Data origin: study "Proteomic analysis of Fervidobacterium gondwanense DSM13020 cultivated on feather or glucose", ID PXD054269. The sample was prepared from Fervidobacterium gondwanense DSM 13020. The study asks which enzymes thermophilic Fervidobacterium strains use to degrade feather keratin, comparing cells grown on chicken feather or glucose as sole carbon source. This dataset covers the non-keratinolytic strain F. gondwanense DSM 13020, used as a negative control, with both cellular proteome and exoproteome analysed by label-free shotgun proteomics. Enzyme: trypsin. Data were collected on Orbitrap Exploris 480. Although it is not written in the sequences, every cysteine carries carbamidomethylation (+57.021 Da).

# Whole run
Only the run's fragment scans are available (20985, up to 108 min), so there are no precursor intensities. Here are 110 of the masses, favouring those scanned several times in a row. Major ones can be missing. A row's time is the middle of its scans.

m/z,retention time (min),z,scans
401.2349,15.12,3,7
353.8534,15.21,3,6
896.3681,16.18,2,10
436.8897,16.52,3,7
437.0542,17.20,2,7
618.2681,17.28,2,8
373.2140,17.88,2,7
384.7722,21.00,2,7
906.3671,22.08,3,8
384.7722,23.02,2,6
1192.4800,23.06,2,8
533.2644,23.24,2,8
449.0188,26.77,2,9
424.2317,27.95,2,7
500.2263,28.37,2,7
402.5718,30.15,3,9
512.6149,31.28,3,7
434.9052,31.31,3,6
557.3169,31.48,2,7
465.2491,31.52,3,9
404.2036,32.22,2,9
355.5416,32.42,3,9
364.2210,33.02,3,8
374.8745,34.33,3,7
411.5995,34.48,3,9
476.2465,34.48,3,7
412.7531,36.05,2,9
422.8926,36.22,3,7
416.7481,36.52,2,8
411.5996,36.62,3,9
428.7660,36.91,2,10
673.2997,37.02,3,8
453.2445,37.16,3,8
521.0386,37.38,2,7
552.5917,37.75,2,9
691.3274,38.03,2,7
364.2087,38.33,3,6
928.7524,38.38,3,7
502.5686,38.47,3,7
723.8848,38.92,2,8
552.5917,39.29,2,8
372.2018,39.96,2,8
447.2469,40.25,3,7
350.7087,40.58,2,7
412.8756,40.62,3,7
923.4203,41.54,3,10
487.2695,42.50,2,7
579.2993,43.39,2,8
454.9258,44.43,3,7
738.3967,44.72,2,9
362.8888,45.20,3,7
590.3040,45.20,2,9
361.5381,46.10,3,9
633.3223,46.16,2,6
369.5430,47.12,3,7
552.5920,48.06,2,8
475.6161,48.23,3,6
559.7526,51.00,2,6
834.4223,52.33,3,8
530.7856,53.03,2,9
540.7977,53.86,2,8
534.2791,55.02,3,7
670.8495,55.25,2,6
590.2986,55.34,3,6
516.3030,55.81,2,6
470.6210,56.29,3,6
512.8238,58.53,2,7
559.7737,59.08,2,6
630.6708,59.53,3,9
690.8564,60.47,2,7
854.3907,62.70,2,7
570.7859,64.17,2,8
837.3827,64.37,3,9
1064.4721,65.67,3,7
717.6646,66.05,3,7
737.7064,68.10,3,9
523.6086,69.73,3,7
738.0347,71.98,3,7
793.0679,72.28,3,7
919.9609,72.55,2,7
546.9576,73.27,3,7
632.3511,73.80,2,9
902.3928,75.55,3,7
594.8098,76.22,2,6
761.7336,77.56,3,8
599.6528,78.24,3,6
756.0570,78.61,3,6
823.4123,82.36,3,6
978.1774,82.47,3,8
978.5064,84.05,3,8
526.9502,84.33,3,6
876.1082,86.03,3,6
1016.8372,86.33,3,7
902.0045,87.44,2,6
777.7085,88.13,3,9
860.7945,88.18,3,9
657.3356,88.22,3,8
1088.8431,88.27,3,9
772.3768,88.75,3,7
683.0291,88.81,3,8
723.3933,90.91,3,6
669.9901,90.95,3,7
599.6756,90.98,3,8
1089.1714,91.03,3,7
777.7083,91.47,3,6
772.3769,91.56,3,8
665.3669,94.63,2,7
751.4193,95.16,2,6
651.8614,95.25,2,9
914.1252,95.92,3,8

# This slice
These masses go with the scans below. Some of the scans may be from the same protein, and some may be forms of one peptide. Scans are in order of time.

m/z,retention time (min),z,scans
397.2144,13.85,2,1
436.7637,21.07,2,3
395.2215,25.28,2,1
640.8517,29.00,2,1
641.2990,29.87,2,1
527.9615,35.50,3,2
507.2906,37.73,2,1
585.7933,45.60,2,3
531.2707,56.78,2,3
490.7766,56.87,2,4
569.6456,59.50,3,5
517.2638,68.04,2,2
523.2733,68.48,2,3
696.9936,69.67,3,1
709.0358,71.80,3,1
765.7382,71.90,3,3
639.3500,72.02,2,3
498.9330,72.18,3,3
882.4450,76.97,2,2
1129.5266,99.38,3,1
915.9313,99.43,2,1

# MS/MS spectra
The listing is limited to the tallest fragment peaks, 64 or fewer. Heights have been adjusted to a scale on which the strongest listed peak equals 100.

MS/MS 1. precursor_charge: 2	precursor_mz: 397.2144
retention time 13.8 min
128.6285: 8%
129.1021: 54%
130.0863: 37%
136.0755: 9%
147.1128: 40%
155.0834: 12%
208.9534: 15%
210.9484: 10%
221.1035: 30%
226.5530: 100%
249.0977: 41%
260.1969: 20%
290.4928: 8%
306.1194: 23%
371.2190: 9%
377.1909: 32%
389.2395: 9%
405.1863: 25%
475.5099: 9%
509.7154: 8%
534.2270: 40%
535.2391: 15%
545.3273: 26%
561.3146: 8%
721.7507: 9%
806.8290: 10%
Match: [Gln->pyro-Glu]-QHGVELK
Assignment confidence: secure, 99%
Source protein: Pyruvate, phosphate dikinase (SAMN02745226_00613, A0A1M7S7Q3)
Identified fragments: 147.1128 y1, 260.1969 y2, 389.2395 y3, 545.3273 y5, 249.0977 b2, 306.1194 b3, 405.1863 b4, 534.2270 b5, 129.1021 y1-H2O, 130.0863 y1-NH3, 221.1035 a2, 377.1909 a4

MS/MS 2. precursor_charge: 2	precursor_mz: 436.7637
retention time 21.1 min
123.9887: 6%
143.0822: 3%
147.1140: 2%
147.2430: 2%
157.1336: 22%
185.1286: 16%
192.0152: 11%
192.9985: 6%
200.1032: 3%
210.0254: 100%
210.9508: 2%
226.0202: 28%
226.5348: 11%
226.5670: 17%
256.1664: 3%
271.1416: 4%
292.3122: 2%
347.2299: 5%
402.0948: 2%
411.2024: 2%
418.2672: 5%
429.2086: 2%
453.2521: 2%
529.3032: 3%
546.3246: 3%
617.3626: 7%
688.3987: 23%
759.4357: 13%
Match: LAAAQASIK
Assignment confidence: secure, 99%
Source protein: Pyruvate, phosphate dikinase (SAMN02745226_00613, A0A1M7S7Q3)
Identified fragments: 147.1140 y1, 347.2299 y3, 418.2672 y4, 546.3246 y5, 617.3626 y6, 688.3987 y7, 759.4357 y8, 185.1286 b2, 256.1664 b3, 529.3032 y5-NH3, 157.1336 a2, 271.1416 AAQ internal

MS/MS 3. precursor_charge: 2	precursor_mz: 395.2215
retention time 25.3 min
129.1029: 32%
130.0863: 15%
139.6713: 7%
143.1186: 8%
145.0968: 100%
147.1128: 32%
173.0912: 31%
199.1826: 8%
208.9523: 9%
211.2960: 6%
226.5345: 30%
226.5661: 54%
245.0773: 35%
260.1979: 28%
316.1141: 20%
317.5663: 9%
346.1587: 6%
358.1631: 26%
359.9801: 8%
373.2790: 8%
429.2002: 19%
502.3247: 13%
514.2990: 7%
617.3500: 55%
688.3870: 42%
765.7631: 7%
Match: TADELIK
Assignment confidence: secure, 99%
Source protein: Pyruvate, phosphate dikinase (SAMN02745226_00613, A0A1M7S7Q3)
Identified fragments: 147.1128 y1, 260.1979 y2, 373.2790 y3, 502.3247 y4, 617.3500 y5, 688.3870 y6, 173.0912 b2, 129.1029 y1-H2O, 130.0863 y1-NH3, 145.0968 a2, 245.0773 DE internal, 316.1141 ADE internal, 358.1631 DEL internal, 429.2002 ADEL internal

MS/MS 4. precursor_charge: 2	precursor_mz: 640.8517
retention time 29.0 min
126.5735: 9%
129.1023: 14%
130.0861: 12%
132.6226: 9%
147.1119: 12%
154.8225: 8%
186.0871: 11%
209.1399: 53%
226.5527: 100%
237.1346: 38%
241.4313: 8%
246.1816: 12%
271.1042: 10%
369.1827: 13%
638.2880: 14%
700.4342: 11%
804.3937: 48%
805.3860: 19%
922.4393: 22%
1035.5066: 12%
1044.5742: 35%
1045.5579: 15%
Match: HVDTQGVGQLVK
Assignment confidence: secure, 99%
Source protein: Pyruvate, phosphate dikinase (SAMN02745226_00613, A0A1M7S7Q3)
Identified fragments: 147.1119 y1, 246.1816 y2, 700.4342 y7, 1044.5742 y10, 237.1346 b2, 638.2880 b6, 369.1827 b7^2+, 922.4393 b9, 129.1023 y1-H2O, 130.0861 y1-NH3, 209.1399 a2, 186.0871 QG internal

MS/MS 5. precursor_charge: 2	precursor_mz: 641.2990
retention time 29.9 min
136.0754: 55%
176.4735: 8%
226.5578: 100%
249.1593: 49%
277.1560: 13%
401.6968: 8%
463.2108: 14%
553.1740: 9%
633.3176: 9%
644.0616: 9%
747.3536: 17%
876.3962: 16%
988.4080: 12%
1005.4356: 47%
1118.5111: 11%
Match: YLEENGIQCR
Assignment confidence: secure, 99%
Source protein: dTDP-4-amino-4,6-dideoxygalactose transaminase (SAMN02745226_00552, A0A1M7S6D9)
Identified fragments: 463.2108 y3, 633.3176 y5, 747.3536 y6, 876.3962 y7, 1005.4356 y8, 1118.5111 y9, 277.1560 b2, 988.4080 y8-NH3, 249.1593 a2, 136.0754 imm Y

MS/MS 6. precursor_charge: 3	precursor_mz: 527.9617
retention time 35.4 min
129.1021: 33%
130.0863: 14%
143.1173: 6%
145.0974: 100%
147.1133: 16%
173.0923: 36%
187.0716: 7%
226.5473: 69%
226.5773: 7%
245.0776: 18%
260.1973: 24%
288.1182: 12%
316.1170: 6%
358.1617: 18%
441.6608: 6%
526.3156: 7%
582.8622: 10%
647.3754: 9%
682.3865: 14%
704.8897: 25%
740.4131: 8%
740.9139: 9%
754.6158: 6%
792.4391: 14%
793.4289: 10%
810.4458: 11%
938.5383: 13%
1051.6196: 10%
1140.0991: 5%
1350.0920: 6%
Match: TADELIKQHGVELK picked at isotope +1
Assignment confidence: secure, 99%
Source protein: Pyruvate, phosphate dikinase (SAMN02745226_00613, A0A1M7S7Q3)
Identified fragments: 147.1133 y1, 260.1973 y2, 682.3865 y6, 810.4458 y7, 938.5383 y8, 1051.6196 y9, 526.3156 y9^2+, 582.8622 y10^2+, 647.3754 y11^2+, 704.8897 y12^2+, 740.4131 y13^2+, 173.0923 b2, 288.1182 b3, 129.1021 y1-H2O, 130.0863 y1-NH3, 792.4391 y7-H2O, 793.4289 y7-NH3, 145.0974 a2, 187.0716 AD internal, 245.0776 DE internal, 358.1617 DEL internal, 740.9139 y13^2+ isotope

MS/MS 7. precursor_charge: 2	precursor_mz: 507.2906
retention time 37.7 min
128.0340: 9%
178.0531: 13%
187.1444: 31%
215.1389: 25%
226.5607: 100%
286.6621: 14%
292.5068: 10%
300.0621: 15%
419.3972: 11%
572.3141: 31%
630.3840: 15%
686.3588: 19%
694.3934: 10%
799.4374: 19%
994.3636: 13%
Match: TILNPGSVGR
Assignment confidence: probable, 90%
Source protein: Phosphoesterase (SAMN02745226_01772, A0A1M7TAG6)
Identified fragments: 572.3141 y6, 286.6621 y6^2+, 686.3588 y7, 799.4374 y8, 215.1389 b2, 187.1444 a2

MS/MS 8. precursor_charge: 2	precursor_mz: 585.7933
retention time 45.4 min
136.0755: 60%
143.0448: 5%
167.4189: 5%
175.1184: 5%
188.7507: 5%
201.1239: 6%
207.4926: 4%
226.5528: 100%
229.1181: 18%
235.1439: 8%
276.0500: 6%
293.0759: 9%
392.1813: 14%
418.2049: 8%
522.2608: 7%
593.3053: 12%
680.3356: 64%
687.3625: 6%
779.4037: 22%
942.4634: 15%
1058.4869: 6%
Match: LDYVSASPYR
Assignment confidence: secure, 99%
Source protein: Pyruvate, phosphate dikinase (SAMN02745226_00613, A0A1M7S7Q3)
Identified fragments: 175.1184 y1, 593.3053 y5, 680.3356 y6, 779.4037 y7, 942.4634 y8, 229.1181 b2, 392.1813 b3, 418.2049 y3-NH3, 201.1239 a2, 136.0755 imm Y

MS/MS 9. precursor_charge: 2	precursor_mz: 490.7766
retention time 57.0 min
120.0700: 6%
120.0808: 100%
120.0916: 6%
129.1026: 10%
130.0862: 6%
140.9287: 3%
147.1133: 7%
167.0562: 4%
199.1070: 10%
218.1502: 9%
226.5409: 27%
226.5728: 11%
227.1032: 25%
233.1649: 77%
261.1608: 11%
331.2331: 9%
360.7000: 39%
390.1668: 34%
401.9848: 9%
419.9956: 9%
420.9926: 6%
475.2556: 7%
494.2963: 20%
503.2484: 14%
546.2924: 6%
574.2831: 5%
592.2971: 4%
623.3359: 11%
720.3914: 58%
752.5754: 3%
Match: FLPEYLAK
Assignment confidence: secure, 99%
Source protein: Pyruvate, phosphate dikinase (SAMN02745226_00613, A0A1M7S7Q3)
Identified fragments: 147.1133 y1, 218.1502 y2, 331.2331 y3, 494.2963 y4, 623.3359 y5, 720.3914 y6, 360.7000 y6^2+, 261.1608 b2, 129.1026 y1-H2O, 130.0862 y1-NH3, 233.1649 a2, 199.1070 PE-CO internal, 227.1032 PE internal, 390.1668 PEY internal, 503.2484 LPEY internal, 574.2831 PEYLA internal, 120.0808 imm F

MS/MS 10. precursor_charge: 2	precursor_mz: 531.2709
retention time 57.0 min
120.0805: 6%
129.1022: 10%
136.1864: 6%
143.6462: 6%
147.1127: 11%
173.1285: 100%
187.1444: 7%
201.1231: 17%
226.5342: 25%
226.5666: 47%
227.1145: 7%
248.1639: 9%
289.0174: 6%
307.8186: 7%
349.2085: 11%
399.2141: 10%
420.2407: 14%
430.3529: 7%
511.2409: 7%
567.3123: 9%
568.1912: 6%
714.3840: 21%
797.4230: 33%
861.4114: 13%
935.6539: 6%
Match: SIM[Oxidation]FFATTK
Assignment confidence: secure, 99%
Source protein: Pyruvate, phosphate dikinase (SAMN02745226_00613, A0A1M7S7Q3)
Identified fragments: 147.1127 y1, 248.1639 y2, 349.2085 y3, 420.2407 y4, 567.3123 y5, 714.3840 y6, 861.4114 y7, 201.1231 b2, 129.1022 y1-H2O, 797.4230 y7-CH4SO, 173.1285 a2, 120.0805 imm F

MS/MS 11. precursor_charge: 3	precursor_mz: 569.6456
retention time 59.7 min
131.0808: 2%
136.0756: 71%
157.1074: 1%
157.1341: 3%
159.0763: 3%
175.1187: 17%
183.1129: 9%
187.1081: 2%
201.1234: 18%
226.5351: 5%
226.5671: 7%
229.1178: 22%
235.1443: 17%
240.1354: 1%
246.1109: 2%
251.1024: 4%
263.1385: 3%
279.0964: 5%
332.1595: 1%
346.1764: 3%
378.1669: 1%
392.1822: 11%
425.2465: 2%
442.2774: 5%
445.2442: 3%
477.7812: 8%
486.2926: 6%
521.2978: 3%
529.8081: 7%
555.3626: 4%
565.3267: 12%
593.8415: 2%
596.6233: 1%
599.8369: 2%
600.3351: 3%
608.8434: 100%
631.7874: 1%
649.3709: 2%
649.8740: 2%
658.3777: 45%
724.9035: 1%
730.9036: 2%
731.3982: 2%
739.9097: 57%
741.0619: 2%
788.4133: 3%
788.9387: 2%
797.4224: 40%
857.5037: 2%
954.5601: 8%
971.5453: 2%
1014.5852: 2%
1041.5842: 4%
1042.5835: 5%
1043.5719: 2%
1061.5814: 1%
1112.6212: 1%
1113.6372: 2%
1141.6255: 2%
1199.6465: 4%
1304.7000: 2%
Against scan 8, the neutral mass is about 536.34 Da heavier. The peaks in common include scan 8's b2, b3 and y1.
Match: LDYVSASPYRIPVAR
Assignment confidence: secure, 99%
Source protein: Pyruvate, phosphate dikinase (SAMN02745226_00613, A0A1M7S7Q3)
Identified fragments: 175.1187 y1, 442.2774 y4, 555.3626 y5, 486.2926 y8^2+, 529.8081 y9^2+, 565.3267 y10^2+, 608.8434 y11^2+, 658.3777 y12^2+, 739.9097 y13^2+, 797.4224 y14^2+, 229.1178 b2, 392.1822 b3, 157.1074 y1-H2O, 425.2465 y4-NH3, 857.5037 y7-NH3, 954.5601 y8-NH3, 477.7812 y8-NH3^2+, 1041.5842 y9-NH3, 521.2978 y9-NH3^2+, 1112.6212 y10-NH3, 1199.6465 y11-NH3, 599.8369 y11-H2O^2+, 600.3351 y11-NH3^2+, 649.3709 y12-H2O^2+, 730.9036 y13-H2O^2+, 788.4133 y14-H2O^2+, 201.1234 a2, 131.0808 SA-CO internal, 159.0763 SA internal, 187.1081 VS internal, 235.1443 YV-CO internal, 251.1024 DY-CO internal, 263.1385 YV internal, 279.0964 DY internal, 378.1669 DYV internal, 136.0756 imm Y, 649.8740 y12-H2O^2+ isotope

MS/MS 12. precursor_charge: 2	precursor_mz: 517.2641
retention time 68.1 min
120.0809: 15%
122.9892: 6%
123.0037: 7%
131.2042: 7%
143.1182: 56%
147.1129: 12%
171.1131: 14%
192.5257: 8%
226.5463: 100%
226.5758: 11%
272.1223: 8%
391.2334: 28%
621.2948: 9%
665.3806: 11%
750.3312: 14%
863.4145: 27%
Match: GILEDDPFK
Assignment confidence: secure, 99%
Source protein: Pyruvate, phosphate dikinase (SAMN02745226_00613, A0A1M7S7Q3)
Identified fragments: 147.1129 y1, 391.2334 y3, 621.2948 y5, 750.3312 y6, 863.4145 y7, 171.1131 b2, 143.1182 a2, 120.0809 imm F

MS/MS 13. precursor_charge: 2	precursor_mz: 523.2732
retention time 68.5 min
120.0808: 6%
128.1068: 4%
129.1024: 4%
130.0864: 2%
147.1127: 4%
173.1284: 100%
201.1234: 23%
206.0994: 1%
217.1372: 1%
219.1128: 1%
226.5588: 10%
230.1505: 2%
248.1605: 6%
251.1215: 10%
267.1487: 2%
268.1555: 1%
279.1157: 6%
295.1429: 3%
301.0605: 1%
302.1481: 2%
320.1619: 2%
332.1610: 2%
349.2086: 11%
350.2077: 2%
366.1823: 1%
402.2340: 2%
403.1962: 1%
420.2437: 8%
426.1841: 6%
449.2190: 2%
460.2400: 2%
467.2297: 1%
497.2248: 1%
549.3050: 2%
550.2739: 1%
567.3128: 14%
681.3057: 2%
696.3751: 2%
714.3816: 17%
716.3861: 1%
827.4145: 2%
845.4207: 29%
Against scan 10, the neutral mass is about 16.00 Da lighter. Recurring here: that scan's b2, y1, y2, y3, y4, y5 and y6. Moved by the same mass: scan 10's y7 to 845.4207.
Match: SIMFFATTK
Assignment confidence: secure, 99%
Source protein: Pyruvate, phosphate dikinase (SAMN02745226_00613, A0A1M7S7Q3)
Identified fragments: 147.1127 y1, 248.1605 y2, 349.2086 y3, 420.2437 y4, 567.3128 y5, 714.3816 y6, 845.4207 y7, 201.1234 b2, 332.1610 b3, 129.1024 y1-H2O, 130.0864 y1-NH3, 230.1505 y2-H2O, 402.2340 y4-H2O, 549.3050 y5-H2O, 696.3751 y6-H2O, 827.4145 y7-H2O, 173.1284 a2, 219.1128 FA internal, 251.1215 MF-CO internal, 267.1487 FF-CO internal, 279.1157 MF internal, 295.1429 FF internal, 302.1481 FAT-H2O internal, 320.1619 FAT internal, 366.1823 FFA internal, 426.1841 MFF internal, 467.2297 FFAT internal, 497.2248 MFFA internal, 120.0808 imm F

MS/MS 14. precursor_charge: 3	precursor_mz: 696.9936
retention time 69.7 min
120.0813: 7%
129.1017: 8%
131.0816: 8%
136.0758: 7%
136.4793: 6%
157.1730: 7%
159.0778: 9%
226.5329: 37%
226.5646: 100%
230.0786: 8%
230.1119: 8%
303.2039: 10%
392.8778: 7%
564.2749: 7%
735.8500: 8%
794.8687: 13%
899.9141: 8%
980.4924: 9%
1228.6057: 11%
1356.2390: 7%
Match: GTNDLTQMTFGFSRDDVGK
Assignment confidence: probable, 90%
Source protein: Pyruvate, phosphate dikinase (SAMN02745226_00613, A0A1M7S7Q3)
Identified fragments: 303.2039 y3, 980.4924 y9, 564.2749 y10^2+, 1228.6057 y11, 794.8687 y14^2+, 159.0778 b2, 129.1017 y1-H2O, 735.8500 y13-NH3^2+, 899.9141 y16-H2O^2+, 131.0816 a2, 120.0813 imm F

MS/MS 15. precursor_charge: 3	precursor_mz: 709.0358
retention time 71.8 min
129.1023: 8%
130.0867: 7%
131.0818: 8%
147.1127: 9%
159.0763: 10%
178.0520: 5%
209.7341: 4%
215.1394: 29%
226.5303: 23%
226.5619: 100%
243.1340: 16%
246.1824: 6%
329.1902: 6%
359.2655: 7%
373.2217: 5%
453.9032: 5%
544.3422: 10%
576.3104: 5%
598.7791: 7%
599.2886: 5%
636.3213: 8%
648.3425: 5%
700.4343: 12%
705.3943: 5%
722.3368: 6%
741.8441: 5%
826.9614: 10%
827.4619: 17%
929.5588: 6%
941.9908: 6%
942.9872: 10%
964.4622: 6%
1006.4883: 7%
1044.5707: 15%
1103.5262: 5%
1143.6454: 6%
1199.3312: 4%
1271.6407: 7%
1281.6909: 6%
Relative to scan 4, this peptide measures about 844.40 Da heavier. The peaks in common include that scan's y1, y2, y7 and y10.
Match: LEDDPFKHVDTQGVGQLVK
Assignment confidence: secure, 99%
Source protein: Pyruvate, phosphate dikinase (SAMN02745226_00613, A0A1M7S7Q3)
Identified fragments: 147.1127 y1, 246.1824 y2, 359.2655 y3, 544.3422 y5, 700.4343 y7, 929.5588 y9, 1044.5707 y10, 1143.6454 y11, 826.9614 y15^2+, 941.9908 y17^2+, 1006.4883 y18^2+, 243.1340 b2, 598.7791 b10^2+, 741.8441 b13^2+, 129.1023 y1-H2O, 130.0867 y1-NH3, 964.4622 b8-H2O, 215.1394 a2, 373.2217 PFK internal, 827.4619 y15^2+ isotope

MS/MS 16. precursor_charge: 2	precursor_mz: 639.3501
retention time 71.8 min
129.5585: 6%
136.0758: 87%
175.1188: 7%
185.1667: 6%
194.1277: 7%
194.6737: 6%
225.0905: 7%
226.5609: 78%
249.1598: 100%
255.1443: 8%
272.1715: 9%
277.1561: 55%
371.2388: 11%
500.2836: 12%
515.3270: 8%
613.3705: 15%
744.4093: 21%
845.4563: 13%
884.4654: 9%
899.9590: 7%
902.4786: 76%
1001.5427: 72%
Match: YLVGTMIEVPR
Assignment confidence: secure, 99%
Source protein: Pyruvate, phosphate dikinase (SAMN02745226_00613, A0A1M7S7Q3)
Identified fragments: 175.1188 y1, 272.1715 y2, 371.2388 y3, 500.2836 y4, 613.3705 y5, 744.4093 y6, 845.4563 y7, 902.4786 y8, 1001.5427 y9, 277.1561 b2, 255.1443 y2-NH3, 884.4654 y8-H2O, 249.1598 a2, 136.0758 imm Y

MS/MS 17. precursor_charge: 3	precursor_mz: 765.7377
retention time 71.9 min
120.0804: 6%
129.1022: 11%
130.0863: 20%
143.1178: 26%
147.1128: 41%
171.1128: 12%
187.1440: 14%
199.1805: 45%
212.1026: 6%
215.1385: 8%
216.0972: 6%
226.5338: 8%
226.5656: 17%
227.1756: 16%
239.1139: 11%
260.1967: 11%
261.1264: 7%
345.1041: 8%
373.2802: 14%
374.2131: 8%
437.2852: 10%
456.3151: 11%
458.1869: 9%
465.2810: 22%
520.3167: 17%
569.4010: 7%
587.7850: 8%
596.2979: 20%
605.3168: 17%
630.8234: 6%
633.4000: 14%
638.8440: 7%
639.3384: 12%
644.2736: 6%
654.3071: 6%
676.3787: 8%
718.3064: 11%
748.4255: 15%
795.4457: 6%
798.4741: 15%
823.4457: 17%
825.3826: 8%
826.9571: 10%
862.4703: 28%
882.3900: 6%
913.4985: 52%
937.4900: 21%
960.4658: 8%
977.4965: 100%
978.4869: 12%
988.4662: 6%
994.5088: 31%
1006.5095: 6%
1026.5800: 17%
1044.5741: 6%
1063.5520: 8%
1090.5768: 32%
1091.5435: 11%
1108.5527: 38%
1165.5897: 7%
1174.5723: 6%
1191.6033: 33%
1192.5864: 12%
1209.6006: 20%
Relative to scan 15, this peptide measures about 170.11 Da heavier. Recurring here: that scan's y1, y10, y15^2+ and y18^2+.
Match: GILEDDPFKHVDTQGVGQLVK
Assignment confidence: probable, 90%
Source protein: Pyruvate, phosphate dikinase (SAMN02745226_00613, A0A1M7S7Q3)
Identified fragments: 147.1128 y1, 465.2810 y9^2+, 1044.5741 y10, 826.9571 y15^2+, 1006.5095 y18^2+, 171.1128 b2, 129.1022 y1-H2O, 130.0863 y1-NH3, 960.4658 b18-NH3^2+, 143.1178 a2, 120.0804 imm F

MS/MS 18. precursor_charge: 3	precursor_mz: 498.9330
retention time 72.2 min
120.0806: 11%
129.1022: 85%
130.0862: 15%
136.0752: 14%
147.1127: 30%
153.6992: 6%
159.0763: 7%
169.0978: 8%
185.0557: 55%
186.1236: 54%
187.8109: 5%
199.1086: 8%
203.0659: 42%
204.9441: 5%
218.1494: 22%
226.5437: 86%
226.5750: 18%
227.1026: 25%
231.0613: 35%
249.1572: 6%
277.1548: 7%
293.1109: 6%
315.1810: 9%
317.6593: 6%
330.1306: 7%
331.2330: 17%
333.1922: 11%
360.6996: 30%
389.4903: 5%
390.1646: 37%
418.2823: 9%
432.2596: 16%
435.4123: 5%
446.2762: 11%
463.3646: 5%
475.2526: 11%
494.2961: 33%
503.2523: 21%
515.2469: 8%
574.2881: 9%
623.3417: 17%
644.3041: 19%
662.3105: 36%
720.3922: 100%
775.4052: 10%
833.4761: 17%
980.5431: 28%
Against scan 9, the neutral mass is about 514.24 Da heavier. Recurring here: scan 9's y1, y2, y3, y4, y5, y6 and y6^2+. Shifted by that mass: that scan's b2 to 775.4052 (b7 here).
Match: DDVGKFLPEYLAK
Assignment confidence: secure, 99%
Source protein: Pyruvate, phosphate dikinase (SAMN02745226_00613, A0A1M7S7Q3)
Identified fragments: 147.1127 y1, 218.1494 y2, 331.2330 y3, 494.2961 y4, 623.3417 y5, 720.3922 y6, 360.6996 y6^2+, 833.4761 y7, 980.5431 y8, 231.0613 b2, 330.1306 b3, 515.2469 b5, 662.3105 b6, 775.4052 b7, 129.1022 y1-H2O, 130.0862 y1-NH3, 644.3041 b6-H2O, 203.0659 a2, 186.1236 GK internal, 199.1086 PE-CO internal, 227.1026 PE internal, 249.1572 YL-CO internal, 277.1548 YL internal, 293.1109 EY internal, 333.1922 GKF internal, 390.1646 PEY internal, 432.2596 VGKF internal, 446.2762 GKFL internal, 503.2523 LPEY internal, 574.2881 PEYLA internal, 120.0806 imm F, 136.0752 imm Y

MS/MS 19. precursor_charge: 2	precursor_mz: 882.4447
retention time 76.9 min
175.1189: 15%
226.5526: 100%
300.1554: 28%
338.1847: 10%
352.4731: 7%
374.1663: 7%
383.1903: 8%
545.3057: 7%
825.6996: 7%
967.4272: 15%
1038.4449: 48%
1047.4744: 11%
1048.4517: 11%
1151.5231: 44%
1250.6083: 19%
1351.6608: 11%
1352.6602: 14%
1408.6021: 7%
Match: IGELTVIANDTAFEDR
Assignment confidence: probable, 90%
Source protein: Acetate CoA/acetoacetate CoA-transferase alpha subunit (SAMN02745226_01373, A0A1M7SZ67)
Identified fragments: 175.1189 y1, 967.4272 y8, 1038.4449 y9, 1151.5231 y10, 1250.6083 y11, 1351.6608 y12, 300.1554 b3, 1352.6602 y12 isotope

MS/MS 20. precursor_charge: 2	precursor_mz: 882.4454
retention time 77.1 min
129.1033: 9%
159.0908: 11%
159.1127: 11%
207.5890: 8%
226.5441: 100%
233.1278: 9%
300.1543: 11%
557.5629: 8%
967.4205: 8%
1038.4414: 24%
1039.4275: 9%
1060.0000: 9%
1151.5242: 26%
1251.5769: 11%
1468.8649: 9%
Same precursor as scan 19 and at about the same time. The peaks in common include scan 19's b3, y8, y9 and y10.
Match: IGELTVIANDTAFEDR
Assignment confidence: probable, 90%
Source protein: Acetate CoA/acetoacetate CoA-transferase alpha subunit (SAMN02745226_01373, A0A1M7SZ67)
Identified fragments: 967.4205 y8, 1038.4414 y9, 1151.5242 y10, 300.1543 b3

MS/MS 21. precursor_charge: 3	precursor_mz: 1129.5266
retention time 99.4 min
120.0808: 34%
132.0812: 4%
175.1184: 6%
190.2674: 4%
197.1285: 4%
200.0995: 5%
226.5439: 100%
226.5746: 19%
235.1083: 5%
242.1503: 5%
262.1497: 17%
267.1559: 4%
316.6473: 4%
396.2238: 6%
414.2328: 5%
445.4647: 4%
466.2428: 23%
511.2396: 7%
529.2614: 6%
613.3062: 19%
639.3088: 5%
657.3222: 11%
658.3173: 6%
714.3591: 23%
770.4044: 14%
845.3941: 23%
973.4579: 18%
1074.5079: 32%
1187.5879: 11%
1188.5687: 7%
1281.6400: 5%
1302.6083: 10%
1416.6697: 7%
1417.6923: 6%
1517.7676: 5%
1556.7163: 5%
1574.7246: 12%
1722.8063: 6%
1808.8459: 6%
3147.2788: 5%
Match: AAVTADQIAQEADFFSFGTNDLTQMTFGFSR
Assignment confidence: secure, 99%
Source protein: Pyruvate, phosphate dikinase (SAMN02745226_00613, A0A1M7S7Q3)
Identified fragments: 175.1184 y1, 262.1497 y2, 466.2428 y4, 613.3062 y5, 714.3591 y6, 845.3941 y7, 973.4579 y8, 1074.5079 y9, 1187.5879 y10, 1302.6083 y11, 1416.6697 y12, 1574.7246 y14, 1808.8459 y16, 242.1503 b3, 414.2328 b5, 529.2614 b6, 657.3222 b7, 770.4044 b8, 1556.7163 y14-H2O, 396.2238 b5-H2O, 639.3088 b7-H2O, 235.1083 FS internal, 120.0808 imm F

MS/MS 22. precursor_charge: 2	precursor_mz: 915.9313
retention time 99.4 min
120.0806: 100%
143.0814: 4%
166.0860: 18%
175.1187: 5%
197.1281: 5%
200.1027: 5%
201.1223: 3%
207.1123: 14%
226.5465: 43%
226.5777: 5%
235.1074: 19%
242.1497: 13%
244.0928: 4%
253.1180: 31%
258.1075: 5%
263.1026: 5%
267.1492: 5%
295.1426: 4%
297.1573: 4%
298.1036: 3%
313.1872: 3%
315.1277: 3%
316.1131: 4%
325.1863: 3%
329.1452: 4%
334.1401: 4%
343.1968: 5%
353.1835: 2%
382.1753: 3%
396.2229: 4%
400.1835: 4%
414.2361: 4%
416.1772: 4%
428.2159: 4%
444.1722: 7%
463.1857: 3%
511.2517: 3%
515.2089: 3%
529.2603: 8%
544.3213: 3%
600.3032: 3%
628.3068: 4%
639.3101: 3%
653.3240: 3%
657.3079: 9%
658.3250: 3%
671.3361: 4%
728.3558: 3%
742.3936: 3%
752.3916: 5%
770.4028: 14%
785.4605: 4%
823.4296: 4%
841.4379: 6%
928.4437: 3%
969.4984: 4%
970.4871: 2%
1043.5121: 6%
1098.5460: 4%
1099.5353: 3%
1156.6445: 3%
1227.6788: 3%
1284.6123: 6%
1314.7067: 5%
Against scan 21, the neutral mass is about 1555.71 Da lighter. The peaks in common include that scan's b3, b5, b6 and b8.
Match: AAVTADQIAQEADFFSF
Assignment confidence: secure, 99%
Source protein: Pyruvate, phosphate dikinase (SAMN02745226_00613, A0A1M7S7Q3)
Identified fragments: 166.0860 y1, 253.1180 y2, 400.1835 y3, 143.0814 b2, 242.1497 b3, 343.1968 b4, 414.2361 b5, 529.2603 b6, 770.4028 b8, 841.4379 b9, 969.4984 b10, 1098.5460 b11, 1284.6123 b13, 235.1074 y2-H2O, 382.1753 y3-H2O, 325.1863 b4-H2O, 396.2229 b5-H2O, 511.2517 b6-H2O, 639.3101 b7-H2O, 752.3916 b8-H2O, 823.4296 b9-H2O, 200.1027 AQ internal, 201.1223 VT internal, 244.0928 DQ internal, 258.1075 QE internal, 263.1026 DF internal, 267.1492 FF-CO internal, 295.1426 FF internal, 298.1036 EAD-H2O internal, 313.1872 QIA internal, 315.1277 ADQ internal, 316.1131 EAD internal, 329.1452 AQE internal, 334.1401 ADF internal, 416.1772 TADQ internal, 428.2159 ADQI internal, 444.1722 QEAD internal, 120.0806 imm F

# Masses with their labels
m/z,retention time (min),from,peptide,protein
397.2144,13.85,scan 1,[Gln->pyro-Glu]-QHGVELK,"Pyruvate, phosphate dikinase (A0A1M7S7Q3)"
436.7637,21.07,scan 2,LAAAQASIK,"Pyruvate, phosphate dikinase (A0A1M7S7Q3)"
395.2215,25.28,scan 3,TADELIK,"Pyruvate, phosphate dikinase (A0A1M7S7Q3)"
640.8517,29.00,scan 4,HVDTQGVGQLVK,"Pyruvate, phosphate dikinase (A0A1M7S7Q3)"
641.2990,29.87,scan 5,YLEENGIQCR,"dTDP-4-amino-4,6-dideoxygalactose transaminase (A0A1M7S6D9)"
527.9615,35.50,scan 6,TADELIKQHGVELK picked at isotope +1,"Pyruvate, phosphate dikinase (A0A1M7S7Q3)"
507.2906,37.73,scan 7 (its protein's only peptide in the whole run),TILNPGSVGR,Phosphoesterase (A0A1M7TAG6) (rests on one peptide)
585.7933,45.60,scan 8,LDYVSASPYR,"Pyruvate, phosphate dikinase (A0A1M7S7Q3)"
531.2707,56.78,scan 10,SIM[Oxidation]FFATTK,"Pyruvate, phosphate dikinase (A0A1M7S7Q3)"
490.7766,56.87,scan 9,FLPEYLAK,"Pyruvate, phosphate dikinase (A0A1M7S7Q3)"
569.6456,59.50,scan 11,LDYVSASPYRIPVAR,"Pyruvate, phosphate dikinase (A0A1M7S7Q3)"
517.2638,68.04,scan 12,GILEDDPFK,"Pyruvate, phosphate dikinase (A0A1M7S7Q3)"
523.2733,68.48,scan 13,SIMFFATTK,"Pyruvate, phosphate dikinase (A0A1M7S7Q3)"
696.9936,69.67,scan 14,GTNDLTQMTFGFSRDDVGK,"Pyruvate, phosphate dikinase (A0A1M7S7Q3)"
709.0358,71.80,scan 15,LEDDPFKHVDTQGVGQLVK,"Pyruvate, phosphate dikinase (A0A1M7S7Q3)"
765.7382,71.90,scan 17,GILEDDPFKHVDTQGVGQLVK,"Pyruvate, phosphate dikinase (A0A1M7S7Q3)"
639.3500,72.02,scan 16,YLVGTMIEVPR,"Pyruvate, phosphate dikinase (A0A1M7S7Q3)"
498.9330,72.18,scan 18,DDVGKFLPEYLAK,"Pyruvate, phosphate dikinase (A0A1M7S7Q3)"
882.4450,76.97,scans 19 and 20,IGELTVIANDTAFEDR,Acetate CoA/acetoacetate CoA-transferase alpha subunit (A0A1M7SZ67)
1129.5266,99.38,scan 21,AAVTADQIAQEADFFSFGTNDLTQMTFGFSR,"Pyruvate, phosphate dikinase (A0A1M7S7Q3)"
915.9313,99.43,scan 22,AAVTADQIAQEADFFSF,"Pyruvate, phosphate dikinase (A0A1M7S7Q3)"

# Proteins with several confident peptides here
- Scans 1, 2, 3, 4, 6, 8, 9, 10, 11, 12, 13, 14, 15, 16, 17, 18, 21 and 22: 17 peptides of Pyruvate, phosphate dikinase (SAMN02745226_00613, A0A1M7S7Q3). These scans cover residues 730-819 and 846-878 of its 881 residues.